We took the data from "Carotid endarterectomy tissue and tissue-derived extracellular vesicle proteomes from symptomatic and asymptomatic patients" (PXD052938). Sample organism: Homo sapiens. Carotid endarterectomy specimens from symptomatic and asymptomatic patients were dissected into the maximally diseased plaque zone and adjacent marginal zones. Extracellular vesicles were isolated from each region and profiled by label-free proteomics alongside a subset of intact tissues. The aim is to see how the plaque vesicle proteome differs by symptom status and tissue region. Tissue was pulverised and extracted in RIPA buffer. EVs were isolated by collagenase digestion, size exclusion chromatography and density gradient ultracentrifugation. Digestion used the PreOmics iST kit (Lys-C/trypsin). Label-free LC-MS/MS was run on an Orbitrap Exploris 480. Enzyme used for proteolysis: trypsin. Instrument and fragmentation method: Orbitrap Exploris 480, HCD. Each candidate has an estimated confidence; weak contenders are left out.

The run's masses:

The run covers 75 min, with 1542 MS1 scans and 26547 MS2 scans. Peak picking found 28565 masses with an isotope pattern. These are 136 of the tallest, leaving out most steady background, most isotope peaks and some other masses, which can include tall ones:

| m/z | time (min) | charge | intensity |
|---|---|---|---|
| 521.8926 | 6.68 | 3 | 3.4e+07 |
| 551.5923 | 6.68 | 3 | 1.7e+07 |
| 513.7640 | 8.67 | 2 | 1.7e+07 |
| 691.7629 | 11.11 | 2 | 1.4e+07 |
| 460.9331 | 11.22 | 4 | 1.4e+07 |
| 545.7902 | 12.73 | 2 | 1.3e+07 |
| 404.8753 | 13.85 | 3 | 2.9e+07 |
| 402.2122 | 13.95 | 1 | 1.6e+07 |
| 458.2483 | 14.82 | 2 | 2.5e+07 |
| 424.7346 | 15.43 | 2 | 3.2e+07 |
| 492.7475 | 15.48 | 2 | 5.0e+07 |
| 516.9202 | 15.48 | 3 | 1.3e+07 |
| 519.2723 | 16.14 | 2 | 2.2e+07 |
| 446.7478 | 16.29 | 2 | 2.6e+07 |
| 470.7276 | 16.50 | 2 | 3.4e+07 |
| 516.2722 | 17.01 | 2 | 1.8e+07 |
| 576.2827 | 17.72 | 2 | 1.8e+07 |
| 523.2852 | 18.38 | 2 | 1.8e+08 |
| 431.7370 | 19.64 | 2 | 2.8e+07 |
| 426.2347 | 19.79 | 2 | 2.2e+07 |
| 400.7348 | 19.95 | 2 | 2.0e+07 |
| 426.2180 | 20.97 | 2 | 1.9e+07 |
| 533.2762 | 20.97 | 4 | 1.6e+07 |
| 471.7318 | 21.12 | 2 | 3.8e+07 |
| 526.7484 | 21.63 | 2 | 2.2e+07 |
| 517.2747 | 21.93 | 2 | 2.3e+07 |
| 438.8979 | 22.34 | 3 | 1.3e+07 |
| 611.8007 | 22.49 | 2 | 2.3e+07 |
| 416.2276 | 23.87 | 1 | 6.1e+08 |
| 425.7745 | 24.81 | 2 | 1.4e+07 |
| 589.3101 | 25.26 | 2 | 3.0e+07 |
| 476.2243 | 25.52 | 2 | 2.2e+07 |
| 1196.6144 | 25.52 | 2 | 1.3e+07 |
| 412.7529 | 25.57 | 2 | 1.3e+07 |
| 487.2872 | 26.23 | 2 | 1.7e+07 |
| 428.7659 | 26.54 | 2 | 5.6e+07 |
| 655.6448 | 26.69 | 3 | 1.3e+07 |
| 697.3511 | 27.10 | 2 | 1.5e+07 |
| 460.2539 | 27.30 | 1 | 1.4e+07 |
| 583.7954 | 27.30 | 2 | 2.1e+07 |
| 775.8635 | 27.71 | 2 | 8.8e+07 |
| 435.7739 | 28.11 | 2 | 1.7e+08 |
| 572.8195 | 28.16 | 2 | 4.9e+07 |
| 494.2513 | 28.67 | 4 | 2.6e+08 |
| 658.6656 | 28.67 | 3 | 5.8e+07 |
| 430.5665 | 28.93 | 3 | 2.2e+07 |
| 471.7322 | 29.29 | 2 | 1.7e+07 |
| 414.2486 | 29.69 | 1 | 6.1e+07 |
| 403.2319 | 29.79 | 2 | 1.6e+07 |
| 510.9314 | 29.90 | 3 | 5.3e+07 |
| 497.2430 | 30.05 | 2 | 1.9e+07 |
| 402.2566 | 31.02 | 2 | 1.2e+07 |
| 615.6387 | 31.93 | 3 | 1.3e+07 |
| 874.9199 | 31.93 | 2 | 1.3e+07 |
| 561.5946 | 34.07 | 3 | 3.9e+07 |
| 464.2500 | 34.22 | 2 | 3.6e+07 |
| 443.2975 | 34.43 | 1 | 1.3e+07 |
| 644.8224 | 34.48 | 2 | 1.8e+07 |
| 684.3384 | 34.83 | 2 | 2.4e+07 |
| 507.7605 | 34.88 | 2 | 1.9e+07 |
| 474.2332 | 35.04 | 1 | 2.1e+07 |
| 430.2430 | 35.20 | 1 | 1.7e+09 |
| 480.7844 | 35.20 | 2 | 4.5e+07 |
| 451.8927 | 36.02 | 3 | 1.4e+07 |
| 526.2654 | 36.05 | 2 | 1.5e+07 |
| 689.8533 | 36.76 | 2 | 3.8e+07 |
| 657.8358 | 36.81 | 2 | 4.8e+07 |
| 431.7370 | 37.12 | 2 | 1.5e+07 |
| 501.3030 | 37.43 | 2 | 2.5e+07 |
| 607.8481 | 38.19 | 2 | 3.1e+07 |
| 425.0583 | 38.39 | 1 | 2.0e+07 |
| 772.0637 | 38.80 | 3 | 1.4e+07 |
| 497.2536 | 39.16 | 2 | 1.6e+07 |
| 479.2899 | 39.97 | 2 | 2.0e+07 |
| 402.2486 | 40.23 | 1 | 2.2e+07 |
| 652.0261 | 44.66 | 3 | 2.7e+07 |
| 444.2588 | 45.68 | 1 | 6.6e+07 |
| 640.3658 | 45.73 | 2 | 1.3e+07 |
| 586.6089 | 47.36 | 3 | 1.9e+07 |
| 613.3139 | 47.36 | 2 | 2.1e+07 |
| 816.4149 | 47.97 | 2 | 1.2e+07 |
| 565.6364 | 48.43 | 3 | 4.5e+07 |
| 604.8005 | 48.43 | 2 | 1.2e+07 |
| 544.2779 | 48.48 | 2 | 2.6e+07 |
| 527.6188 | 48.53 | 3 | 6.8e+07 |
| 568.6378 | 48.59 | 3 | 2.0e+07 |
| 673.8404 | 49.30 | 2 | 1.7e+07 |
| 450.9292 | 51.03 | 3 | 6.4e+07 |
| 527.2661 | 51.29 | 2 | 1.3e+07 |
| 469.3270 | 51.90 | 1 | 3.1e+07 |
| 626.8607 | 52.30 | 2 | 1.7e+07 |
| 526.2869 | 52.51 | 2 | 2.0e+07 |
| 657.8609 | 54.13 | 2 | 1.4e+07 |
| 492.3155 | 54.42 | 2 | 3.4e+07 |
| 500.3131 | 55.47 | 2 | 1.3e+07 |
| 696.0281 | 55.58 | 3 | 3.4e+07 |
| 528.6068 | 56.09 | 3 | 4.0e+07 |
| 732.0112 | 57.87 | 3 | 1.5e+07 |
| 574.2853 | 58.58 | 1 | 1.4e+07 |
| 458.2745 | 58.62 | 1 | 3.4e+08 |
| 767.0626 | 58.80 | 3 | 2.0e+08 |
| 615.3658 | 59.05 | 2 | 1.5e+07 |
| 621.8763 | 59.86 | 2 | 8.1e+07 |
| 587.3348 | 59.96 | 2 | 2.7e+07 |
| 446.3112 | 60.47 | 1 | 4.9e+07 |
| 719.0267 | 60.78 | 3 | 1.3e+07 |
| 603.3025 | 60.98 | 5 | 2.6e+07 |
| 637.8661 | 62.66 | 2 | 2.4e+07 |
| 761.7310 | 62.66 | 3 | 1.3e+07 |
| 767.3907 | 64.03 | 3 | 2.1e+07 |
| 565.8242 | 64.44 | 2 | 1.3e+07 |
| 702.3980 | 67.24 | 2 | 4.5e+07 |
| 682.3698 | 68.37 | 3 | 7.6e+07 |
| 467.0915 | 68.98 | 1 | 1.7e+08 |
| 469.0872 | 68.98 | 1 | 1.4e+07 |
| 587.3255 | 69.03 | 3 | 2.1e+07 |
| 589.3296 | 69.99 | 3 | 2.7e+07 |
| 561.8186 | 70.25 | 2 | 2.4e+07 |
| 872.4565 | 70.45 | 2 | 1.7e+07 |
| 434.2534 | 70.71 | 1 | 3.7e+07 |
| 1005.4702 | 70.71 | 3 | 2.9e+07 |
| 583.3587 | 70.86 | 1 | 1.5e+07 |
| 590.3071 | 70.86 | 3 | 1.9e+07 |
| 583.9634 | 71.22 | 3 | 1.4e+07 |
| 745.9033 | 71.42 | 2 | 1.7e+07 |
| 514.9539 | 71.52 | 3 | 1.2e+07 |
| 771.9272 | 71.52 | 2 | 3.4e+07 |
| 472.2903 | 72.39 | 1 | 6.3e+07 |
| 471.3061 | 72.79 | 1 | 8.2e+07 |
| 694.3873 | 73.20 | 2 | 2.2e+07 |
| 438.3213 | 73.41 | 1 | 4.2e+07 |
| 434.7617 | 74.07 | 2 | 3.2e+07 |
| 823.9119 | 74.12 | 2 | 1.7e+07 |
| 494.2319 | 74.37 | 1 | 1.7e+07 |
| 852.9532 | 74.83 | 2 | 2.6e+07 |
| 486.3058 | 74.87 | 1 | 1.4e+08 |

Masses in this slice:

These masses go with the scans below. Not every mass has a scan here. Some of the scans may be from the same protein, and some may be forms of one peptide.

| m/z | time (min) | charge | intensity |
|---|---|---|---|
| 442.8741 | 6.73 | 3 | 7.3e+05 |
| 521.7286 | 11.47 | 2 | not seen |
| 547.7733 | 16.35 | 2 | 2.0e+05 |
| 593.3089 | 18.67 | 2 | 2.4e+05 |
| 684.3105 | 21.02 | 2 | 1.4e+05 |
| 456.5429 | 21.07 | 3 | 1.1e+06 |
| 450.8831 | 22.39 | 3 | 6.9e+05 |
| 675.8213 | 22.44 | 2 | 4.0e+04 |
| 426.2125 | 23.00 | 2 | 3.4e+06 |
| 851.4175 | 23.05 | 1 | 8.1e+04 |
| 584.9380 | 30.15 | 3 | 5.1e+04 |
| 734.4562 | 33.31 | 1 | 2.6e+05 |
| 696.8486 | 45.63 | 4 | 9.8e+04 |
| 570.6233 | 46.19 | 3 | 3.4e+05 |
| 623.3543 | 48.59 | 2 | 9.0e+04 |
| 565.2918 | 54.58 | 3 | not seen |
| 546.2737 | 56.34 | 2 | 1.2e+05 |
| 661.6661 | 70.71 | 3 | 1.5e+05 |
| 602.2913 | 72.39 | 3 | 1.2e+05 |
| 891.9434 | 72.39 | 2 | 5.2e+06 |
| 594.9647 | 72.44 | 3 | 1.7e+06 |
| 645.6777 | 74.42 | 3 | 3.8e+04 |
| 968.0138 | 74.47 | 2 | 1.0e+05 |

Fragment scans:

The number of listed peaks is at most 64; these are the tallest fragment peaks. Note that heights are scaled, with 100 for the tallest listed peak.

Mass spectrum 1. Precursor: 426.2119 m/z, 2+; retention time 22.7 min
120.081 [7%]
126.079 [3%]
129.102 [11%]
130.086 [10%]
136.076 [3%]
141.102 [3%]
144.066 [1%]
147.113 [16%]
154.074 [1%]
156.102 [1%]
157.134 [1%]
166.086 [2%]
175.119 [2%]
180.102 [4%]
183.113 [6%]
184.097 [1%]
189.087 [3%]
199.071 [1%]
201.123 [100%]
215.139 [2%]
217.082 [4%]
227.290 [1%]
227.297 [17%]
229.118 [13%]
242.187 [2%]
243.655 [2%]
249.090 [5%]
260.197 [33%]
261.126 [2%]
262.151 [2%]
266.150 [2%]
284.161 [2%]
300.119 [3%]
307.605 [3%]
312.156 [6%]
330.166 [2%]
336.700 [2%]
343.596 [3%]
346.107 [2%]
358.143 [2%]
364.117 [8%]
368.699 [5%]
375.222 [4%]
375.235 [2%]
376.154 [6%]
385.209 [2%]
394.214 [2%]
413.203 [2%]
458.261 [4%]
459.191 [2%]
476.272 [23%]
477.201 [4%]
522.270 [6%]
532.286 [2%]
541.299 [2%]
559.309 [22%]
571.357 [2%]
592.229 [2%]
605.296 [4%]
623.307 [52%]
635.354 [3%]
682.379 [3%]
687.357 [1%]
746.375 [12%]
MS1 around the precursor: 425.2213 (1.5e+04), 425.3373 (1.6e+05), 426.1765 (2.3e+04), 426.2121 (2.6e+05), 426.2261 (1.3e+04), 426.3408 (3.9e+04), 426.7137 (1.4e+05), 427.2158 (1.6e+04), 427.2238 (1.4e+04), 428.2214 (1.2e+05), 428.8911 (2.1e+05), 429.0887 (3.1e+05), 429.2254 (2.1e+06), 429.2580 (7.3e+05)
Best hit: DLM[+15.9949]TDLK (confidence 99%)
Protein: Annexin A6 (ANXA6, P08133)
Peak assignments: 201.12 = a2 | 623.31 = y5 | 260.20 = y2 | 476.27 = y4 | 559.31 = y5-CH4SO | 147.11 = y1 | 229.12 = b2 | 129.10 = y1-H2O | 130.09 = y1-NH3 | 364.12 = internal M[+15.9949]TD | 376.15 = b3 | 312.16 = y5 2+ | 249.09 = internal M[+15.9949]T | 368.70 = y6 2+ | 477.20 = b4 | 605.30 = y5-H2O | 375.22 = y3 | 458.26 = y4-H2O | 217.08 = internal TD | 189.09 = internal TD-CO | 330.17 = internal TDL | 358.14 = b3-H2O | 459.19 = b4-H2O | 261.13 = internal LM[+15.9949] | 346.11 = internal M[+15.9949]TD-H2O | 413.20 = b4-CH4SO | 242.19 = y2-H2O | 394.21 = parent-CH4SO 2+ | 336.70 = y6-CH4SO 2+ | 592.23 = b5 | 199.07 = internal TD-H2O

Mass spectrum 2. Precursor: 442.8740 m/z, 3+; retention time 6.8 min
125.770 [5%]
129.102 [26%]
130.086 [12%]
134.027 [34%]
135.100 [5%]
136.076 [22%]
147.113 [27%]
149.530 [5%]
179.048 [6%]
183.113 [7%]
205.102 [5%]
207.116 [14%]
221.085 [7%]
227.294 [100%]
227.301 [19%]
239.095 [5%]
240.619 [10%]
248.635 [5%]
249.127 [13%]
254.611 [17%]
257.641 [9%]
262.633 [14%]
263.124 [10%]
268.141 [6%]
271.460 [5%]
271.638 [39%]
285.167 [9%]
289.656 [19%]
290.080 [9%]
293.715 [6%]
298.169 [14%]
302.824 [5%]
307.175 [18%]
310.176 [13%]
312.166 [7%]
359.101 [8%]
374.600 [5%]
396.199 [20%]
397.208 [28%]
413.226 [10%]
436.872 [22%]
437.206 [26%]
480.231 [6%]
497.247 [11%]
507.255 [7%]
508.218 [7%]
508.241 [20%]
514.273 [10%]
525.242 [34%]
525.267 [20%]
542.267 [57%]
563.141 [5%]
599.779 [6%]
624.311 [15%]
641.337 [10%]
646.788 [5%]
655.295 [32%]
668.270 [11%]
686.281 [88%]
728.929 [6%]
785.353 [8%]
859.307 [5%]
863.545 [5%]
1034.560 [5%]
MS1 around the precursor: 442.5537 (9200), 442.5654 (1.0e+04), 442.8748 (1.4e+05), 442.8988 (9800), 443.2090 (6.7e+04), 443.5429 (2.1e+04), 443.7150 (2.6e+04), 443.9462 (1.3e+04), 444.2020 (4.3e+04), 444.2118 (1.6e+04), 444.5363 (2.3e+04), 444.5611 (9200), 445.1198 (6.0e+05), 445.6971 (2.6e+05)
Best hit: QRQEVC[+57.0215]Q[+0.9840]SYK (confidence 99%)
Protein: Annexin A6 (ANXA6, P08133)
Peak assignments: 686.28 = y5 | 542.27 = b4 | 271.64 = b4 2+ | 525.24 = b4-NH3 | 397.21 = y3 | 147.11 = y1 | 437.21 = parent-H2O 3+ isotope | 129.10 = y1-H2O | 136.08 = Y immonium | 436.87 = parent-H2O 3+ | 396.20 = b3-NH3 | 508.24 = y4-H2O | 624.31 = b5-NH3 | 262.63 = b4-H2O 2+ | 207.12 = b3 2+ | 310.18 = y2 | 130.09 = y1-NH3 | 668.27 = y5-H2O | 641.34 = b5 | 514.27 = a4 | 413.23 = b3 | 263.12 = b4-NH3 2+ | 285.17 = b2 | 290.08 = internal C[+57.0215]Q[+0.9840] | 785.35 = y6 | 312.17 = b5-H2O 2+ | 599.78 = y9 2+ | 268.14 = b2-NH3

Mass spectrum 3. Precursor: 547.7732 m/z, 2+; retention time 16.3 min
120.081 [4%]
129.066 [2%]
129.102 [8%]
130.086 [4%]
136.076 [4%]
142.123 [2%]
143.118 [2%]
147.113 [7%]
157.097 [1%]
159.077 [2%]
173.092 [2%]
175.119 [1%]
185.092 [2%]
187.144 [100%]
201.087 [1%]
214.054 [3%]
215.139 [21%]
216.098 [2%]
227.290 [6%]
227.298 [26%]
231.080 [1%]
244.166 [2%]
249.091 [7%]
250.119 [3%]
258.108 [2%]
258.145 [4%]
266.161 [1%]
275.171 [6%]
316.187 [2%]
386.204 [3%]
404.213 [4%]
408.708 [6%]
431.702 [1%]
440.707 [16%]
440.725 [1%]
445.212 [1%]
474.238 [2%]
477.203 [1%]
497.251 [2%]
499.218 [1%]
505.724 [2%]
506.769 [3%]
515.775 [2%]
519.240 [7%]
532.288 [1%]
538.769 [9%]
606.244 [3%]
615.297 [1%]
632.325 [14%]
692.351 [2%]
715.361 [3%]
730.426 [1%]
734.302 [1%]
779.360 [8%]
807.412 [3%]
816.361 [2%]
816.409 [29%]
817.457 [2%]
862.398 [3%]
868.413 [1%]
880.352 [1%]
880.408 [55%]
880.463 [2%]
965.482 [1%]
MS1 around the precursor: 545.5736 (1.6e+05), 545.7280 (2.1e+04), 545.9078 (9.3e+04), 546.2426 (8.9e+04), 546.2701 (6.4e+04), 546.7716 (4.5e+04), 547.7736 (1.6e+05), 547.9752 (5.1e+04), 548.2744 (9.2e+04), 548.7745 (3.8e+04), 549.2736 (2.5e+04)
Best hit: TITM[+15.9949]LDEQK (confidence 99%)
Protein: Synaptosomal-associated protein 23 (SNAP23, O00161)
Peak assignments: 187.14 = a2 | 880.41 = y7 | 816.41 = y7-CH4SO | 215.14 = b2 | 440.71 = y7 2+ | 632.33 = y5 | 538.77 = parent-H2O 2+ | 129.10 = y1-H2O | 779.36 = y6 | 147.11 = y1 | 519.24 = y4 | 249.09 = internal TM[+15.9949] | 408.71 = y7-CH4SO 2+ | 275.17 = y2 | 130.09 = y1-NH3 | 258.15 = y2-NH3 | 404.21 = y3 | 715.36 = y6-CH4SO | 862.40 = y7-H2O | 386.20 = y3-H2O | 316.19 = b3 | 497.25 = y8 2+ | 515.78 = parent-CH4SO 2+ | 258.11 = internal EQ | 231.08 = internal TM[+15.9949]-H2O | 477.20 = internal TM[+15.9949]LD | 431.70 = y7-H2O 2+ | 615.30 = y5-NH3 | 445.21 = b4-H2O

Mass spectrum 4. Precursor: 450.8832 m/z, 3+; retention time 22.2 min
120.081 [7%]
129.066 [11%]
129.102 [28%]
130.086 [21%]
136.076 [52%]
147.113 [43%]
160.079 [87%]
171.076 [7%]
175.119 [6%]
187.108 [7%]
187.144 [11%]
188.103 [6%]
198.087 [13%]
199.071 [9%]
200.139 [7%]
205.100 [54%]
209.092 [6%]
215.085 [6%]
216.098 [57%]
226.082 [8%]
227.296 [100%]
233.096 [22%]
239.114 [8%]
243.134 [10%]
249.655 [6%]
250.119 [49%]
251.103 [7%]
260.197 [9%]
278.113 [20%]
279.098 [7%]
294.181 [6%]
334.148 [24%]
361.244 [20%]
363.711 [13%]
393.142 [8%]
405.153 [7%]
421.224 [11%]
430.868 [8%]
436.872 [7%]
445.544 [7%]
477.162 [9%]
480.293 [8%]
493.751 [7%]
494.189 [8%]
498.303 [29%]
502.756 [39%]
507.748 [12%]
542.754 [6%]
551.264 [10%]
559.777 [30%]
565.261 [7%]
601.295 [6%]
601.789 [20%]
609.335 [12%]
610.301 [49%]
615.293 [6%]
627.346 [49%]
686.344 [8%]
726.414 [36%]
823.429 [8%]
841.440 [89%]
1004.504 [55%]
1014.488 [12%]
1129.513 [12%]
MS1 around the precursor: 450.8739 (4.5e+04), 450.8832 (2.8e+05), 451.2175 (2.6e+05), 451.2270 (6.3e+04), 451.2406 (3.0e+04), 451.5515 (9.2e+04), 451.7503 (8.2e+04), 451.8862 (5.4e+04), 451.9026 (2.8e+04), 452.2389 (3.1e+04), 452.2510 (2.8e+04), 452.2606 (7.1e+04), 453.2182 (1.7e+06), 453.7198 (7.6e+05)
Best hit: MTNYDVEHTIK (confidence 99%)
Protein: Annexin A6 (ANXA6, P08133)
Peak assignments: 841.44 = y7 | 216.10 = internal TN | 1004.50 = y8 | 205.10 = a2 | 136.08 = Y immonium | 610.30 = y10 2+ | 250.12 = internal NY-CO | 627.35 = y5 | 147.11 = y1 | 502.76 = y8 2+ | 726.41 = y6 | 559.78 = y9 2+ | 498.30 = y4 | 129.10 = y1-H2O | 233.10 = b2 | 130.09 = y1-NH3 | 601.79 = y10-NH3 2+ | 361.24 = y3 | 278.11 = internal NY | 198.09 = internal TN-H2O | 363.71 = y6 2+ | 609.34 = y5-H2O | 421.22 = y7 2+ | 551.26 = y9-NH3 2+ | 260.20 = y2 | 823.43 = y7-H2O | 480.29 = y4-H2O | 393.14 = internal NYD | 239.11 = internal HT | 494.19 = internal TNYD | 279.10 = internal YD | 493.75 = y8-H2O 2+ | 251.10 = internal YD-CO | 188.10 = internal TN-CO | 601.30 = y10-H2O 2+ | 215.09 = b2-H2O | 249.66 = y4 2+

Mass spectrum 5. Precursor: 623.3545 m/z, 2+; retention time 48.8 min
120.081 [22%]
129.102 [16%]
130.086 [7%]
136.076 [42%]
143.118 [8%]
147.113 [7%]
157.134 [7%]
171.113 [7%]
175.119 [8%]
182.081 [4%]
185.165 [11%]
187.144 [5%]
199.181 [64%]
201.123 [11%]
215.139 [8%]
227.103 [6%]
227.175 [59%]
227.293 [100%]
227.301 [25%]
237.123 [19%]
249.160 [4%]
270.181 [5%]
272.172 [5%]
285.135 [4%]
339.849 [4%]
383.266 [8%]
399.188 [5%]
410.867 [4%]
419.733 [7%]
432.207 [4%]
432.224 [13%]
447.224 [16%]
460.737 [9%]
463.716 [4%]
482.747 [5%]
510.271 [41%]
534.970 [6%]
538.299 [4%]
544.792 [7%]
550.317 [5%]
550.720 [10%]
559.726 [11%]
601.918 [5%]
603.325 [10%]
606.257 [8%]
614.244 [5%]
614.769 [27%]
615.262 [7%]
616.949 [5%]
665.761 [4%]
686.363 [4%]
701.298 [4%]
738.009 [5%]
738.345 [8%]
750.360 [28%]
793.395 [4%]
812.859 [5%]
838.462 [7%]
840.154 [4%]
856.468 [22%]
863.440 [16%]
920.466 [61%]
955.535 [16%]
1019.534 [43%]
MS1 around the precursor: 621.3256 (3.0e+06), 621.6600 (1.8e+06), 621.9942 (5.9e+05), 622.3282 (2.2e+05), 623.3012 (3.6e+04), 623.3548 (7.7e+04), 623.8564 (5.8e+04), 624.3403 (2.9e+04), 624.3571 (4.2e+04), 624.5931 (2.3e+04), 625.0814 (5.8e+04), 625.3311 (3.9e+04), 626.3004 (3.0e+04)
Best hit: LIVGLM[+15.9949]RPPAY (confidence 99%)
Protein: Annexin A6 (ANXA6, P08133)
Peak assignments: 199.18 = a2 | 920.47 = y8 | 227.18 = b2 | 1019.53 = y9 | 136.08 = Y immonium | 510.27 = y9 2+ | 750.36 = y6 | 856.47 = y8-CH4SO | 863.44 = y7 | 955.54 = y9-CH4SO | 447.22 = y4 | 432.22 = y7 2+ | 603.33 = y5 | 460.74 = y8 2+ | 383.27 = b4 | 143.12 = internal GL-CO | 171.11 = internal GL | 270.18 = internal IVG | 182.08 = y1 | 686.36 = y6-CH4SO

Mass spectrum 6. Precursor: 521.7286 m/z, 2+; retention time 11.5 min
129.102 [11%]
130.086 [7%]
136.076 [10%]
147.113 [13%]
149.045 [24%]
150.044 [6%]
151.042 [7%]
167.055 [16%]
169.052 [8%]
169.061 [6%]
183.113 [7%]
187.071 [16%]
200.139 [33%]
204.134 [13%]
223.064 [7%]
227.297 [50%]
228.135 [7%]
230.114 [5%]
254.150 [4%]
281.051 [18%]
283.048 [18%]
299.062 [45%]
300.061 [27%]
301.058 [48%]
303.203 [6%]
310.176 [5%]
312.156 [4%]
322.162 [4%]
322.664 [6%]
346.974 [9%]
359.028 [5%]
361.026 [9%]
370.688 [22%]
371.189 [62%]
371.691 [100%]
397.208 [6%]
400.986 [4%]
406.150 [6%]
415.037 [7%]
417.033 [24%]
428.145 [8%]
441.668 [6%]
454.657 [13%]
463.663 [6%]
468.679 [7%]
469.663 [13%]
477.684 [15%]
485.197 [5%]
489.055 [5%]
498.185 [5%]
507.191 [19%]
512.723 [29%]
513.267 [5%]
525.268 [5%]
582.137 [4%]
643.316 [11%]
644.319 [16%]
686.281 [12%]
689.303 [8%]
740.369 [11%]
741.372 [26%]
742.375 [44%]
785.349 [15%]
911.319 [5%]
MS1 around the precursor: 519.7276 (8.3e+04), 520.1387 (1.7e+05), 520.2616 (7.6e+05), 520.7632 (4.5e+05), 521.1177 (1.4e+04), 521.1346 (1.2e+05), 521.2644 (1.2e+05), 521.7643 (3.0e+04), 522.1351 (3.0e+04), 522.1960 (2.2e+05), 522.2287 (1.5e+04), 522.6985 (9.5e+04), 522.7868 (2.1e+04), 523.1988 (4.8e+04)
Against scan 2, the neutral mass is about 284.16 Da lighter. The peaks in common include scan 2's y1, y2, y3, y5 and y6.
Best hit: QEVC[+57.0215]Q[+0.9840]SYK (confidence 80%)
Protein: Annexin A6 (ANXA6, P08133), if the peptide is right
Peak assignments: 512.72 = parent-H2O 2+ | 785.35 = y6 | 147.11 = y1 | 686.28 = y5 | 129.10 = y1-H2O | 136.08 = Y immonium | 130.09 = y1-NH3 | 397.21 = y3 | 310.18 = y2 | 230.11 = a2

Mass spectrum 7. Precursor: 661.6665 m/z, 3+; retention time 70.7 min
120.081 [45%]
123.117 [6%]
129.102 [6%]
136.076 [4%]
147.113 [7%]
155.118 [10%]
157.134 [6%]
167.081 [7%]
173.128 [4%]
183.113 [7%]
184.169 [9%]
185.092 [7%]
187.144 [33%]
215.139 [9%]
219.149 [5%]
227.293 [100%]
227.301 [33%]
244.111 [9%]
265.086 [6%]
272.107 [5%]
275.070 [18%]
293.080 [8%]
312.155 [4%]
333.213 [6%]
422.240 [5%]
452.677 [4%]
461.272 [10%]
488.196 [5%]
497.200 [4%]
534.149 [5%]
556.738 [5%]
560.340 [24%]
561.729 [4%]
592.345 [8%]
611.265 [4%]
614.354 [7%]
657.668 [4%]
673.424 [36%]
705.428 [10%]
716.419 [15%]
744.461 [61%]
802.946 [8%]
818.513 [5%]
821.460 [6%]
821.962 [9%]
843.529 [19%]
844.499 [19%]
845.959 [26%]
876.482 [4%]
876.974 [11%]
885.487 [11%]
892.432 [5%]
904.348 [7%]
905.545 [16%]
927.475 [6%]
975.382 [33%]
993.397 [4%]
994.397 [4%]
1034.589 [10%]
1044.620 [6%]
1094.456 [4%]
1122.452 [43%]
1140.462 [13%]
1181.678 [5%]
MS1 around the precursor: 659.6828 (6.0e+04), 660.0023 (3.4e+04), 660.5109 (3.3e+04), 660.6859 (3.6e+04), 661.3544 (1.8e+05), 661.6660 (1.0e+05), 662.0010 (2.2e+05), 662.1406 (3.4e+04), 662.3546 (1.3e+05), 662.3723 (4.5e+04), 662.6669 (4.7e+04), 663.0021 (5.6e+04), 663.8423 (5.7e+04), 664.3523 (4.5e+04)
Best hit: EM[+31.9898]SGDVRDAFVAIVQSVK (confidence 90%)
Protein: Annexin A6 (ANXA6, P08133)
Peak assignments: 744.46 = y7 | 120.08 = F immonium | 1122.45 = b10-H2O | 673.42 = y6 | 975.38 = b9-H2O | 845.96 = y16 2+ | 560.34 = y5 | 843.53 = y8 | 275.07 = b2-H2O | 716.42 = y13 2+ | 1140.46 = b10 | 461.27 = y4 | 293.08 = b2 | 904.35 = b8-H2O | 147.11 = y1 | 333.21 = y3 | 927.48 = y17 2+ | 265.09 = a2 | 129.10 = y1-H2O | 488.20 = b9-H2O 2+ | 534.15 = b5-H2O | 497.20 = b9 2+ | 561.73 = b10-H2O 2+ | 994.40 = b9 isotope | 611.27 = b11-H2O 2+ | 452.68 = b8-H2O 2+ | 993.40 = b9

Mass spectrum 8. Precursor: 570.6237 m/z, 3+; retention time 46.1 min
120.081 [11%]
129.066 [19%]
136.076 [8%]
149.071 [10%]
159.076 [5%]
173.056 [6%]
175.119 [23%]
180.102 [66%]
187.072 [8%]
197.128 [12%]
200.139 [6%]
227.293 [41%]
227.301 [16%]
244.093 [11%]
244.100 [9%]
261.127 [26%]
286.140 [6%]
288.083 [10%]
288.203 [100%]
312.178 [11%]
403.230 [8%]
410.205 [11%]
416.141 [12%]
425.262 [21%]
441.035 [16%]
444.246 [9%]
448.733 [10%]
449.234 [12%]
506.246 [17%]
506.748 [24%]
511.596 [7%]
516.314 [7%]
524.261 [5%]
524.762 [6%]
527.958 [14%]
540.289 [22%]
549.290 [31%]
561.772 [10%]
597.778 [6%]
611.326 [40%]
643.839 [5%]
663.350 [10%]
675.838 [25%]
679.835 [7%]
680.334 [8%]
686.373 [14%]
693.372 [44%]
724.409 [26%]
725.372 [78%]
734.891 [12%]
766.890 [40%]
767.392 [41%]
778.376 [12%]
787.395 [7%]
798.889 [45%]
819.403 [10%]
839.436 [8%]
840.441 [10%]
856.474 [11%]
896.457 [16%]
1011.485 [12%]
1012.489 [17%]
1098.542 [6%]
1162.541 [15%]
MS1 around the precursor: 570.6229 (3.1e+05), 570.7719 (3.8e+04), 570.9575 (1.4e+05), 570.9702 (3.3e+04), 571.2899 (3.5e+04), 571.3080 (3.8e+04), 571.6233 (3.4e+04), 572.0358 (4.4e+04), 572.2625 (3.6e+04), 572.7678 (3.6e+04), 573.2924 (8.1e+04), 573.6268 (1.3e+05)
Best hit: IM[+15.9949]VSRSELDM[+15.9949]LDIR (confidence 99%)
Protein: Annexin A6 (ANXA6, P08133)
Peak assignments: 288.20 = y2 | 725.37 = y12 2+ | 798.89 = y13 2+ | 693.37 = y12-CH4SO 2+ | 767.39 = y13-CH4SO 2+ isotope | 766.89 = y13-CH4SO 2+ | 549.29 = parent-CH4SO 3+ | 261.13 = b2 | 675.84 = y11 2+ | 175.12 = y1 | 778.38 = y6 | 197.13 = b2-CH4SO | 410.21 = b7 2+ | 663.35 = y5 | 819.40 = b7 | 403.23 = y3 | 516.31 = y4 | 524.76 = b9 2+ isotope | 597.78 = b10 2+ | 643.84 = y11-CH4SO 2+ | 524.26 = b9 2+

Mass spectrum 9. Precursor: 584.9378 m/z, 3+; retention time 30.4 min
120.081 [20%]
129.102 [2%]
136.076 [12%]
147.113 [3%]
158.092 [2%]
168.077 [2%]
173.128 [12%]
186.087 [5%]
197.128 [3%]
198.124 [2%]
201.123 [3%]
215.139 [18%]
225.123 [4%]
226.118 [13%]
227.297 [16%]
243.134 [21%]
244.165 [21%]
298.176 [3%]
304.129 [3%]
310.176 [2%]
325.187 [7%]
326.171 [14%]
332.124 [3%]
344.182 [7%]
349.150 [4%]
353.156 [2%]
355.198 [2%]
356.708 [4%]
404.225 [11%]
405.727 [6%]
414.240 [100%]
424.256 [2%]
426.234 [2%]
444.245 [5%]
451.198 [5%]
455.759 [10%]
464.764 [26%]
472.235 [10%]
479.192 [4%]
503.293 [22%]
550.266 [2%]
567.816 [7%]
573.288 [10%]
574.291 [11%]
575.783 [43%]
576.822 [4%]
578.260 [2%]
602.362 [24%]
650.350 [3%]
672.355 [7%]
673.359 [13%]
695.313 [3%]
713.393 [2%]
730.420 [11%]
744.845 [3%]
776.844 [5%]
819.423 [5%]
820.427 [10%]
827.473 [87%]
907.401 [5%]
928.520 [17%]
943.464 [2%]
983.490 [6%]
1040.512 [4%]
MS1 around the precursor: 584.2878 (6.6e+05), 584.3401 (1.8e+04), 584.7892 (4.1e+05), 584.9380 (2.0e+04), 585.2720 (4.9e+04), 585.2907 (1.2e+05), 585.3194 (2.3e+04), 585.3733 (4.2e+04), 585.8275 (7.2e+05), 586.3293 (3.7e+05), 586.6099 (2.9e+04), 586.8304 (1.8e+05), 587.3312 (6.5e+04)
Best hit: no confident match

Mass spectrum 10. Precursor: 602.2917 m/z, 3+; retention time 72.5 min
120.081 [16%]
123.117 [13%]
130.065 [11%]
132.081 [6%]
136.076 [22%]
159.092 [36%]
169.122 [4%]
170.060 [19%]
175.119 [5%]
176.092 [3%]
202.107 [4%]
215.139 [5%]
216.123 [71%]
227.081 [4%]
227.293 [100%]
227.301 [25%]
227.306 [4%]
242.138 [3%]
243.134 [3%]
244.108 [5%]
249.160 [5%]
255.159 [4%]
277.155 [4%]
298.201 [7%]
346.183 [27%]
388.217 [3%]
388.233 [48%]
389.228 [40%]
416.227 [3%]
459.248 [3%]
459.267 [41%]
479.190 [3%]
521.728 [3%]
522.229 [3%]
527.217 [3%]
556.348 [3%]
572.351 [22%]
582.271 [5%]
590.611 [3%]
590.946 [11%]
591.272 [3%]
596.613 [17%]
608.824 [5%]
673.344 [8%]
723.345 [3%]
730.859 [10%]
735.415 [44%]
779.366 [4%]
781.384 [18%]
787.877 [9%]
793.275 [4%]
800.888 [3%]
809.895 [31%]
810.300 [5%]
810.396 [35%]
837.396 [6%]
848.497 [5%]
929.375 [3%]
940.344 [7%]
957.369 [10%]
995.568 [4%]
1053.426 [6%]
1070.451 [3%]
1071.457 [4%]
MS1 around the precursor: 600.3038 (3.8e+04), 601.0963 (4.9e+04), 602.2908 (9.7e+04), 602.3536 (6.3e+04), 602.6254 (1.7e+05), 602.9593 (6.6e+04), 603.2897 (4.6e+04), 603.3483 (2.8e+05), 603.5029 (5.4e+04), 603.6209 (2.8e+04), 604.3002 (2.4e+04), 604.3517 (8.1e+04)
Best hit: WGTDEAQFIYILGNR + a sodium ion in place of a proton (+21.982 Da) (site open) (confidence 90%)
Protein: Annexin A6 (ANXA6, P08133)
Peak assignments: 735.42 = y6 | 459.27 = y4 | 159.09 = W immonium | 810.40 = y14 2+ isotope | 809.90 = y14 2+ | 346.18 = y3 | 572.35 = y5 | 136.08 = Y immonium | 781.38 = y13 2+ | 596.61 = parent-NH3 3+ | 120.08 = F immonium | 957.37 = b8 | 730.86 = y12 2+ | 673.34 = y11 2+ | 940.34 = b8-NH3 | 1053.43 = b9-NH3 | 848.50 = y7 | 810.30 = b7 | 249.16 = internal IY-CO | 175.12 = y1 | 244.11 = b2 | 1071.46 = b9 isotope | 793.28 = b7-NH3 | 995.57 = y8 | 277.16 = internal IY | 800.89 = y14-H2O 2+ | 1070.45 = b9 | 929.38 = a8

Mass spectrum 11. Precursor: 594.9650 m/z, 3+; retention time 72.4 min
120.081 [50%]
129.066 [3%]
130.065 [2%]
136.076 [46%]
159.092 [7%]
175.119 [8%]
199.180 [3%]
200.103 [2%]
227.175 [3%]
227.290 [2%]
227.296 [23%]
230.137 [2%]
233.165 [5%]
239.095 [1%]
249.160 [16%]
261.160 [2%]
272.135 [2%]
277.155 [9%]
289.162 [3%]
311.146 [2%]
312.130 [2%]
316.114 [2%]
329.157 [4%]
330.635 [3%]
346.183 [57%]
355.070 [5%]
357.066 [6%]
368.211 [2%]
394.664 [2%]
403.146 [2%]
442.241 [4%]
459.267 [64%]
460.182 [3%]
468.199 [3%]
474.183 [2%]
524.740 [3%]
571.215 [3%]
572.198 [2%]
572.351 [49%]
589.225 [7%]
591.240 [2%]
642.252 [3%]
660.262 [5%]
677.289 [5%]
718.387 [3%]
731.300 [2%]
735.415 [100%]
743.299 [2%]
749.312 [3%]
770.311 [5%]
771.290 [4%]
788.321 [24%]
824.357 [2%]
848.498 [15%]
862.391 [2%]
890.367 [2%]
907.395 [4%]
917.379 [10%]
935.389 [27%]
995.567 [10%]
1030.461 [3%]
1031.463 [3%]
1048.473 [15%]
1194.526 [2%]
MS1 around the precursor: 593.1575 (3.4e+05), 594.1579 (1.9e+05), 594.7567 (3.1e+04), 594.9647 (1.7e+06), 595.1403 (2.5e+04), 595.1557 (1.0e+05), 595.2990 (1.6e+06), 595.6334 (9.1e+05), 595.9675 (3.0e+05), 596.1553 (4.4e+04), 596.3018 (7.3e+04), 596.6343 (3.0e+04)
Relative to scan 10, the neutral mass is about 21.98 Da lighter. The peaks in common include scan 10's y1, y3, y4, y5, y6, y7 and y8. Shifted by that mass: that scan's b7 to 788.32, b8 to 935.39, b9 to 1048.47.
Best hit: WGTDEAQFIYILGNR (confidence 99%)
Protein: Annexin A6 (ANXA6, P08133)
Peak assignments: 735.42 = y6 | 459.27 = y4 | 346.18 = y3 | 120.08 = F immonium | 572.35 = y5 | 136.08 = Y immonium | 935.39 = b8 | 788.32 = b7 | 249.16 = internal IY-CO | 848.50 = y7 | 1048.47 = b9 | 917.38 = b8-H2O | 995.57 = y8 | 277.16 = internal IY | 175.12 = y1 | 159.09 = W immonium | 589.23 = b5 | 770.31 = b7-H2O | 233.17 = internal FI-CO | 660.26 = b6 | 771.29 = b7-NH3 | 442.24 = y4-NH3 | 907.40 = a8 | 329.16 = y3-NH3 | 289.16 = y2 | 460.18 = b4 | 199.18 = internal IL-CO | 642.25 = b6-H2O | 1031.46 = b9-H2O isotope | 227.18 = internal IL | 571.22 = b5-H2O | 718.39 = y6-NH3 | 1030.46 = b9-H2O | 272.14 = y2-NH3 | 261.16 = internal FI | 403.15 = internal GTDE | 200.10 = internal AQ | 368.21 = y6 2+ | 316.11 = internal DEA | 230.14 = y4 2+

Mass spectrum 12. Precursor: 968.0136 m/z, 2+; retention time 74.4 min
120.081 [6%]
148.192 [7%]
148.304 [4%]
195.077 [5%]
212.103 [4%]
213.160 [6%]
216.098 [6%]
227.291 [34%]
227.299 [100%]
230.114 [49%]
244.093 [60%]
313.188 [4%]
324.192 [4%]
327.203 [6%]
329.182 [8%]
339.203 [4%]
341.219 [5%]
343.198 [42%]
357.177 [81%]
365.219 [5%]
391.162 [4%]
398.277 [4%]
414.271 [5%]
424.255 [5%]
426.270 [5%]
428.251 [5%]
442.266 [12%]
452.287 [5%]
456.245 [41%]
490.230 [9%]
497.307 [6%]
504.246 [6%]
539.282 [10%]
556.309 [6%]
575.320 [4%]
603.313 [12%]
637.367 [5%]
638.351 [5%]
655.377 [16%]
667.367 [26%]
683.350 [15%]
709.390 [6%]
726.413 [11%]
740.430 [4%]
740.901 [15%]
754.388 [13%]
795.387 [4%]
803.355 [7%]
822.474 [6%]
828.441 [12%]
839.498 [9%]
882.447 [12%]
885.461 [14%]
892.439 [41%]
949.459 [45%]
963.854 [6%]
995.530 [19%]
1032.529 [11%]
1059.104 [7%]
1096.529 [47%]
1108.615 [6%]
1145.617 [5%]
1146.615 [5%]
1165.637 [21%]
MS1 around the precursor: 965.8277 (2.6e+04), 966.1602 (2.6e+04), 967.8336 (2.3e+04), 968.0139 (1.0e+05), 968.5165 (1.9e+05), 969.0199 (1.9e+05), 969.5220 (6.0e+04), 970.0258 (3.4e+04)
Best hit: TQLVNVAIFGPPWM[+15.9949]AFK (confidence 99%)
Protein: Cell surface glycoprotein MUC18 (MCAM, P43121)
Peak assignments: 230.11 = b2 | 1096.53 = y9 | 949.46 = y8 | 343.20 = b3 | 892.44 = y7 | 655.38 = b6 | 885.46 = y8-CH4SO | 828.44 = y7-CH4SO | 442.27 = b4 | 726.41 = b7 | 1032.53 = y9-CH4SO | 539.28 = b5-NH3 | 839.50 = b8 | 556.31 = b5 | 120.08 = F immonium | 327.20 = internal LVN | 709.39 = b7-NH3 | 822.47 = b8-NH3 | 1146.62 = y10-CH4SO isotope | 1145.62 = y10-CH4SO | 414.27 = a4 | 341.22 = internal QLV | 637.37 = b6-H2O | 365.22 = y3 | 638.35 = b6-NH3 | 426.27 = internal LVNV | 424.26 = b4-H2O | 212.10 = b2-H2O | 795.39 = y6 | 313.19 = internal VNV

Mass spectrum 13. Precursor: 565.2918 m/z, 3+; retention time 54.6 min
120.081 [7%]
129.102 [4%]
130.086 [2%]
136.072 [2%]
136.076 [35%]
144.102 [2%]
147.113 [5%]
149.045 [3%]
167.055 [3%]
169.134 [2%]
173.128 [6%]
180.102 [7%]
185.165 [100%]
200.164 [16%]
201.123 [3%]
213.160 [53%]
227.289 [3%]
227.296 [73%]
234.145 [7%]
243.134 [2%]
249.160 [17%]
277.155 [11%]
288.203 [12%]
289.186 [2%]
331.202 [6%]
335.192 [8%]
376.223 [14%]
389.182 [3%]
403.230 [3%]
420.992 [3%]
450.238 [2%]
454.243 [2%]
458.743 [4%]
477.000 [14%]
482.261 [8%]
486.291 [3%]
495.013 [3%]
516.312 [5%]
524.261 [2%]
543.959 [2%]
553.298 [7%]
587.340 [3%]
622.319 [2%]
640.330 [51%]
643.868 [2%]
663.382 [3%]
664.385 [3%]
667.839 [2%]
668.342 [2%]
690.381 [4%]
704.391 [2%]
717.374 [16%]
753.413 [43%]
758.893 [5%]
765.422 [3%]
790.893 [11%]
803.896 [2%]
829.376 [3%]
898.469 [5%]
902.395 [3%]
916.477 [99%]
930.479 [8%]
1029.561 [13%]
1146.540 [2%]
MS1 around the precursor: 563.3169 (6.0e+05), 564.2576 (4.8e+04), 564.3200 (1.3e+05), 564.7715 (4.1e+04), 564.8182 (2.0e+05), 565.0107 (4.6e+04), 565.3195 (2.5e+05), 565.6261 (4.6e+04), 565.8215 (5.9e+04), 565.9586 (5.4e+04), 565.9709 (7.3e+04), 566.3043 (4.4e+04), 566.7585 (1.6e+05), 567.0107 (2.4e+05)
Relative to scan 8, this peptide measures about 16.00 Da lighter. Recurring here: that scan's b9 2+, y2, y3 and y4. Moved by the same mass, divided by the ion's charge: that scan's y11 2+ to 667.84, y12 2+ to 717.37, y13 2+ to 790.89.
Best hit: IM[+15.9949]VSRSELDMLDIR (confidence 90%)
Protein: Annexin A6 (ANXA6, P08133)
Peak assignments: 717.37 = y12 2+ | 288.20 = y2 | 790.89 = y13 2+ | 516.31 = y4 | 758.89 = y13-CH4SO 2+ | 403.23 = y3 | 668.34 = y11 2+ isotope | 543.96 = parent-CH4SO 3+ | 667.84 = y11 2+ | 524.26 = b9 2+
Likely co-fragmented peptide: VLYLSAFTSK, 2+, precursor 564.82. Ions: 147.11 = y1 | 213.16 = b2 | 234.15 = y2 | 335.19 = y3 | 376.22 = b3 | 482.26 = y4 | 553.30 = y5 | 640.33 = y6 | 753.41 = y7 | 916.48 = y8 | 1029.56 = y9

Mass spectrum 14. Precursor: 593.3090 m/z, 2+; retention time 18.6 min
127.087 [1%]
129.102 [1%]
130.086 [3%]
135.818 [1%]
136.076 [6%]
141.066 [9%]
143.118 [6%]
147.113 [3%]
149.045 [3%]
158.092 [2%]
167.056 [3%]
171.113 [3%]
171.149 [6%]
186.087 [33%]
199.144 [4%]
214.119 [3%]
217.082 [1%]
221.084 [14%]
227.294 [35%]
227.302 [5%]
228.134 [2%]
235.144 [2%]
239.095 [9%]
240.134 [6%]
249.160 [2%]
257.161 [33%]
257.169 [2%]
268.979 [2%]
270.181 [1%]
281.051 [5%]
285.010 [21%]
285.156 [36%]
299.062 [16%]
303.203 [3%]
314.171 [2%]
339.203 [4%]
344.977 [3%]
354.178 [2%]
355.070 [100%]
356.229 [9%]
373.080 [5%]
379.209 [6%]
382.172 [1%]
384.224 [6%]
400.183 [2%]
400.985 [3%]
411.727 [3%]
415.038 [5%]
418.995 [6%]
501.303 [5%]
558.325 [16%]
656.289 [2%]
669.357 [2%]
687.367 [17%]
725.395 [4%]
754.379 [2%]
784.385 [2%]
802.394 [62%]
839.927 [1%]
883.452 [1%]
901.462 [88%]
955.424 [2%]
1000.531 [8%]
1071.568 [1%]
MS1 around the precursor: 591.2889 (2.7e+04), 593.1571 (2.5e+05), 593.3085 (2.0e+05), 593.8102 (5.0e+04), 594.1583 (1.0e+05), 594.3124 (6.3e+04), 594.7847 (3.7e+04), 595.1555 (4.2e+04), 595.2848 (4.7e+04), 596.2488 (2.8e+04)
Best hit: GGAVVDEGPTGVK (confidence 99%)
Protein: Monocarboxylate transporter 4 (SLC16A3, O15427)
Peak assignments: 901.46 = y9 | 802.39 = y8 | 285.16 = b4 | 257.16 = a4 | 186.09 = b3 | 687.37 = y7 | 558.33 = y6 | 356.23 = a5 | 1000.53 = y10 | 171.15 = internal VV-CO | 384.22 = b5 | 143.12 = internal AV-CO | 501.30 = y5 | 199.14 = internal VV | 303.20 = y3 | 147.11 = y1 | 171.11 = internal AV | 130.09 = y1-NH3 | 669.36 = y7-H2O | 158.09 = a3 | 228.13 = internal GAV | 784.39 = y8-H2O | 314.17 = internal VVD | 129.10 = y1-H2O | 270.18 = internal AVV | 883.45 = y9-H2O | 1071.57 = y11

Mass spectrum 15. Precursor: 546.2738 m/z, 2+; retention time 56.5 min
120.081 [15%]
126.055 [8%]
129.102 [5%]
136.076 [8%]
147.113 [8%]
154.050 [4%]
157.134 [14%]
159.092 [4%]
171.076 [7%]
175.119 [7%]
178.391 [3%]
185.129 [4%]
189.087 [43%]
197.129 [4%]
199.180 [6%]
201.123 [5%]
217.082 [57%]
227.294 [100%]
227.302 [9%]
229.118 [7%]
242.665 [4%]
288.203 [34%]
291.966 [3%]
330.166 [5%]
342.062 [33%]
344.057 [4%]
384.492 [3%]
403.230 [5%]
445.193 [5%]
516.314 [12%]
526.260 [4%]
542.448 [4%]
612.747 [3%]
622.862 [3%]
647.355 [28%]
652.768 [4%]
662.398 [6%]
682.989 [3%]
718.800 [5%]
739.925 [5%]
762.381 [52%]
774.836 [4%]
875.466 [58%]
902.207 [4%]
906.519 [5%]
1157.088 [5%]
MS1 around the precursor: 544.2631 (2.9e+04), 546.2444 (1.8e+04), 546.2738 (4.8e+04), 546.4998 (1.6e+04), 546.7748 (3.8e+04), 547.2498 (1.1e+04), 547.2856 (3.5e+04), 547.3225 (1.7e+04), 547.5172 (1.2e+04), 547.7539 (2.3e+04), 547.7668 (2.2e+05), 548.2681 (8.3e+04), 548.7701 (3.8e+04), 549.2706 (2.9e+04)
Relative to scan 13, the neutral mass is about 602.32 Da lighter. Recurring here: that scan's y2, y3 and y4.
Best hit: SELDMLDIR (confidence 99%)
Protein: Annexin A6 (ANXA6, P08133)
Peak assignments: 875.47 = y7 | 217.08 = b2 | 762.38 = y6 | 189.09 = a2 | 288.20 = y2 | 647.36 = y5 | 516.31 = y4 | 229.12 = internal LD | 175.12 = y1 | 445.19 = b4 | 403.23 = y3 | 330.17 = b3 | 201.12 = internal LD-CO

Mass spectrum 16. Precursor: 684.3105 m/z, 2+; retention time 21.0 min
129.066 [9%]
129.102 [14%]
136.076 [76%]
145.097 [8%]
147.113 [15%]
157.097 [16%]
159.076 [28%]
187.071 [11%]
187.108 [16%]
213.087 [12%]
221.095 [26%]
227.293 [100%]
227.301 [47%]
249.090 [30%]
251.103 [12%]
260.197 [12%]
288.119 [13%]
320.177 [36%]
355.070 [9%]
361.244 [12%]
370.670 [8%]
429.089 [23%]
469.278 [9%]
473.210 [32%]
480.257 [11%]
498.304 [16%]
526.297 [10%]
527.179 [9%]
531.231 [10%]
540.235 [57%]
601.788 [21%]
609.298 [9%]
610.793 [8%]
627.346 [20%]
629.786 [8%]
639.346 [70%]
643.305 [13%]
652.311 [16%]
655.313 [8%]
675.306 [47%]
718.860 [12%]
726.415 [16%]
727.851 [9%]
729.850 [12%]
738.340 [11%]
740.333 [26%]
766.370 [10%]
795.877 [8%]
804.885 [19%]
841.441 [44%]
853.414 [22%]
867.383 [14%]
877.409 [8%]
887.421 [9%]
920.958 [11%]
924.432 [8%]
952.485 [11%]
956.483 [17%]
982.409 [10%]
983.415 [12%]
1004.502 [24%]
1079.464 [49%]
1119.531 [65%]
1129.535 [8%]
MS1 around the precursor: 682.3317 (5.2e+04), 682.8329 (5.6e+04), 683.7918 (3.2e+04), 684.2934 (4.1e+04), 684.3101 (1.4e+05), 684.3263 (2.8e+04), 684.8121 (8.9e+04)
Against scan 4, this peptide measures about 16.98 Da heavier. Shared peaks include that scan's y1, y2, y3, y4, y5, y6, y7 and y8.
Best hit: M[+15.9949]TN[+0.9840]YDVEHTIK (confidence 99%)
Protein: Annexin A6 (ANXA6, P08133)
Peak assignments: 136.08 = Y immonium | 1119.53 = y9 | 675.31 = parent-H2O 2+ | 841.44 = y7 | 249.09 = b2 | 221.10 = a2 | 1004.50 = y8 | 601.79 = y10-H2O 2+ | 627.35 = y5 | 726.42 = y6 | 652.31 = parent-CH4SO 2+ | 498.30 = y4 | 147.11 = y1 | 129.10 = y1-H2O | 361.24 = y3 | 260.20 = y2 | 527.18 = b4 | 610.79 = y10 2+

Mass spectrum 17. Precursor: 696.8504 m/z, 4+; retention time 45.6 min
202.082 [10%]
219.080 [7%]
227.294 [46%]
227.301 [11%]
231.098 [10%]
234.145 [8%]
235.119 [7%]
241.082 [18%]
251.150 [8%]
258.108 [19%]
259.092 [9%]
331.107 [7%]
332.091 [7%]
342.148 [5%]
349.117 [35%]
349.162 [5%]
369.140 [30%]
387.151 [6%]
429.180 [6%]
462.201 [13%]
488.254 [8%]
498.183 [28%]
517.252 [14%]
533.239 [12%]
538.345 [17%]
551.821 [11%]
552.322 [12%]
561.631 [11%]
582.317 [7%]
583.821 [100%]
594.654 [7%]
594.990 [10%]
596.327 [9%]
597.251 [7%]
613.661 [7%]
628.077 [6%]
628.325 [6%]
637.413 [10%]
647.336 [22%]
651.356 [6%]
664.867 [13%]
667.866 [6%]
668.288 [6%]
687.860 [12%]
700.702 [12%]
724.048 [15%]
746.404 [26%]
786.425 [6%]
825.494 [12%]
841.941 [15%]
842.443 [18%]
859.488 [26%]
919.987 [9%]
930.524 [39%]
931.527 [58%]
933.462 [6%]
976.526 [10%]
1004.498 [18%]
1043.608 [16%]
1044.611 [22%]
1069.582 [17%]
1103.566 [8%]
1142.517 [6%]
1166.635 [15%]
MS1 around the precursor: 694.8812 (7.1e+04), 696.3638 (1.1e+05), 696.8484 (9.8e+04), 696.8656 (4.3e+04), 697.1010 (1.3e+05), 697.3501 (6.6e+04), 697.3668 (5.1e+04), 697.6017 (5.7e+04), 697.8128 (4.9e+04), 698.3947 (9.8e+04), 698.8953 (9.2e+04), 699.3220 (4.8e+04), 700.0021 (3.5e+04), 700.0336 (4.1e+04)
Best hit: EEQEVAM[+15.9949]LGVPHNPAPPM[+15.9949]STVIHIR (confidence 99%)
Protein: Interferon-induced transmembrane protein 2 (IFITM2, Q01629)
Peak assignments: 583.82 = y10 2+ | 369.14 = b3-H2O | 498.18 = b4-H2O | 241.08 = b2-H2O | 842.44 = y15 2+ isotope | 1069.58 = y9 | 538.35 = y4 | 841.94 = y15 2+ | 1166.64 = y10 | 724.05 = y20 3+ | 517.25 = internal PHNPA | 552.32 = y10-CH4SO 2+ isotope | 825.49 = y7 | 551.82 = y10-CH4SO 2+ | 561.63 = y15 3+ | 976.53 = y18 2+ | 637.41 = y5 | 594.99 = y16 3+ isotope | 231.10 = a2 | 259.09 = b2 | 919.99 = y17 2+ | 597.25 = b5-H2O | 613.66 = y17 3+ | 594.65 = y16 3+ | 668.29 = b6-H2O | 651.36 = y18 3+ | 387.15 = b3 | 667.87 = y12 2+ | 429.18 = internal PPM[+15.9949]S | 349.16 = internal PHN | 342.15 = internal PPM[+15.9949]
Likely co-fragmented peptide: NSM[+15.9949]IALVDNLASK, 2+, precursor 696.36. Ions: 202.08 = b2 | 234.15 = y2 | 349.12 = b3 | 462.20 = b4 | 533.24 = b5 | 647.34 = y6 | 746.40 = y7 | 859.49 = y8 | 930.52 = y9 | 1043.61 = y10

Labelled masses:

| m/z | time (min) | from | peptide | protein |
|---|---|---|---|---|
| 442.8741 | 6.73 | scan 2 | QRQEVC[+57.0215]Q[+0.9840]SYK | ANXA6 |
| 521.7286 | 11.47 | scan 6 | QEVC[+57.0215]Q[+0.9840]SYK (uncertain) | ANXA6, if the peptide is right |
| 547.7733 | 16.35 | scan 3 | TITM[+15.9949]LDEQK | SNAP23 |
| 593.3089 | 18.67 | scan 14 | GGAVVDEGPTGVK | SLC16A3 |
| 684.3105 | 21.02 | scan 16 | M[+15.9949]TN[+0.9840]YDVEHTIK | ANXA6 |
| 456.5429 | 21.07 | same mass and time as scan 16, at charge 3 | M[+15.9949]TN[+0.9840]YDVEHTIK | ANXA6 |
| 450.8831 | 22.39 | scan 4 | MTNYDVEHTIK | ANXA6 |
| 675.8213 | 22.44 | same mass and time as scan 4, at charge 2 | MTNYDVEHTIK | ANXA6 |
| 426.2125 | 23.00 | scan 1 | DLM[+15.9949]TDLK | ANXA6 |
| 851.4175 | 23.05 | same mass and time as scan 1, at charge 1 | DLM[+15.9949]TDLK | ANXA6 |
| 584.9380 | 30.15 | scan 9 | unknown | - |
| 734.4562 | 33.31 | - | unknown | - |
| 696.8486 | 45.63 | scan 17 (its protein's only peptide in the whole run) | EEQEVAM[+15.9949]LGVPHNPAPPM[+15.9949]STVIHIR | IFITM2 (rests on one peptide) |
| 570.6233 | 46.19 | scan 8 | IM[+15.9949]VSRSELDM[+15.9949]LDIR | ANXA6 |
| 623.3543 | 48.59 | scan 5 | LIVGLM[+15.9949]RPPAY | ANXA6 |
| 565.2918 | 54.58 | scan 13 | IM[+15.9949]VSRSELDMLDIR | ANXA6 |
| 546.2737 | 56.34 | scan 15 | SELDMLDIR | ANXA6 |
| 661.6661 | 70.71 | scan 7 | EM[+31.9898]SGDVRDAFVAIVQSVK | ANXA6 |
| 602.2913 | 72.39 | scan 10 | WGTDEAQFIYILGNR with a sodium ion in place of a proton (+21.982 Da) (unlocalised) | ANXA6 |
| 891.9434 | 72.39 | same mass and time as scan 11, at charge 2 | WGTDEAQFIYILGNR | ANXA6 |
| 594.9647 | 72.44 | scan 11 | WGTDEAQFIYILGNR | ANXA6 |
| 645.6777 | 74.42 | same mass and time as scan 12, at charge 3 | TQLVNVAIFGPPWM[+15.9949]AFK | MCAM |
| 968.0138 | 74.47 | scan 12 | TQLVNVAIFGPPWM[+15.9949]AFK | MCAM |

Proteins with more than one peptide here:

- Scans 1, 2, 4, 5, 7, 8, 10, 11, 13, 15 and 16: 8 peptides of Annexin A6 (ANXA6, P08133). These scans cover residues 54-63, 85-95, 192-206, 277-290, 412-418, 569-579 and 581-598 of its 673 residues. Scan 6 may belong here too.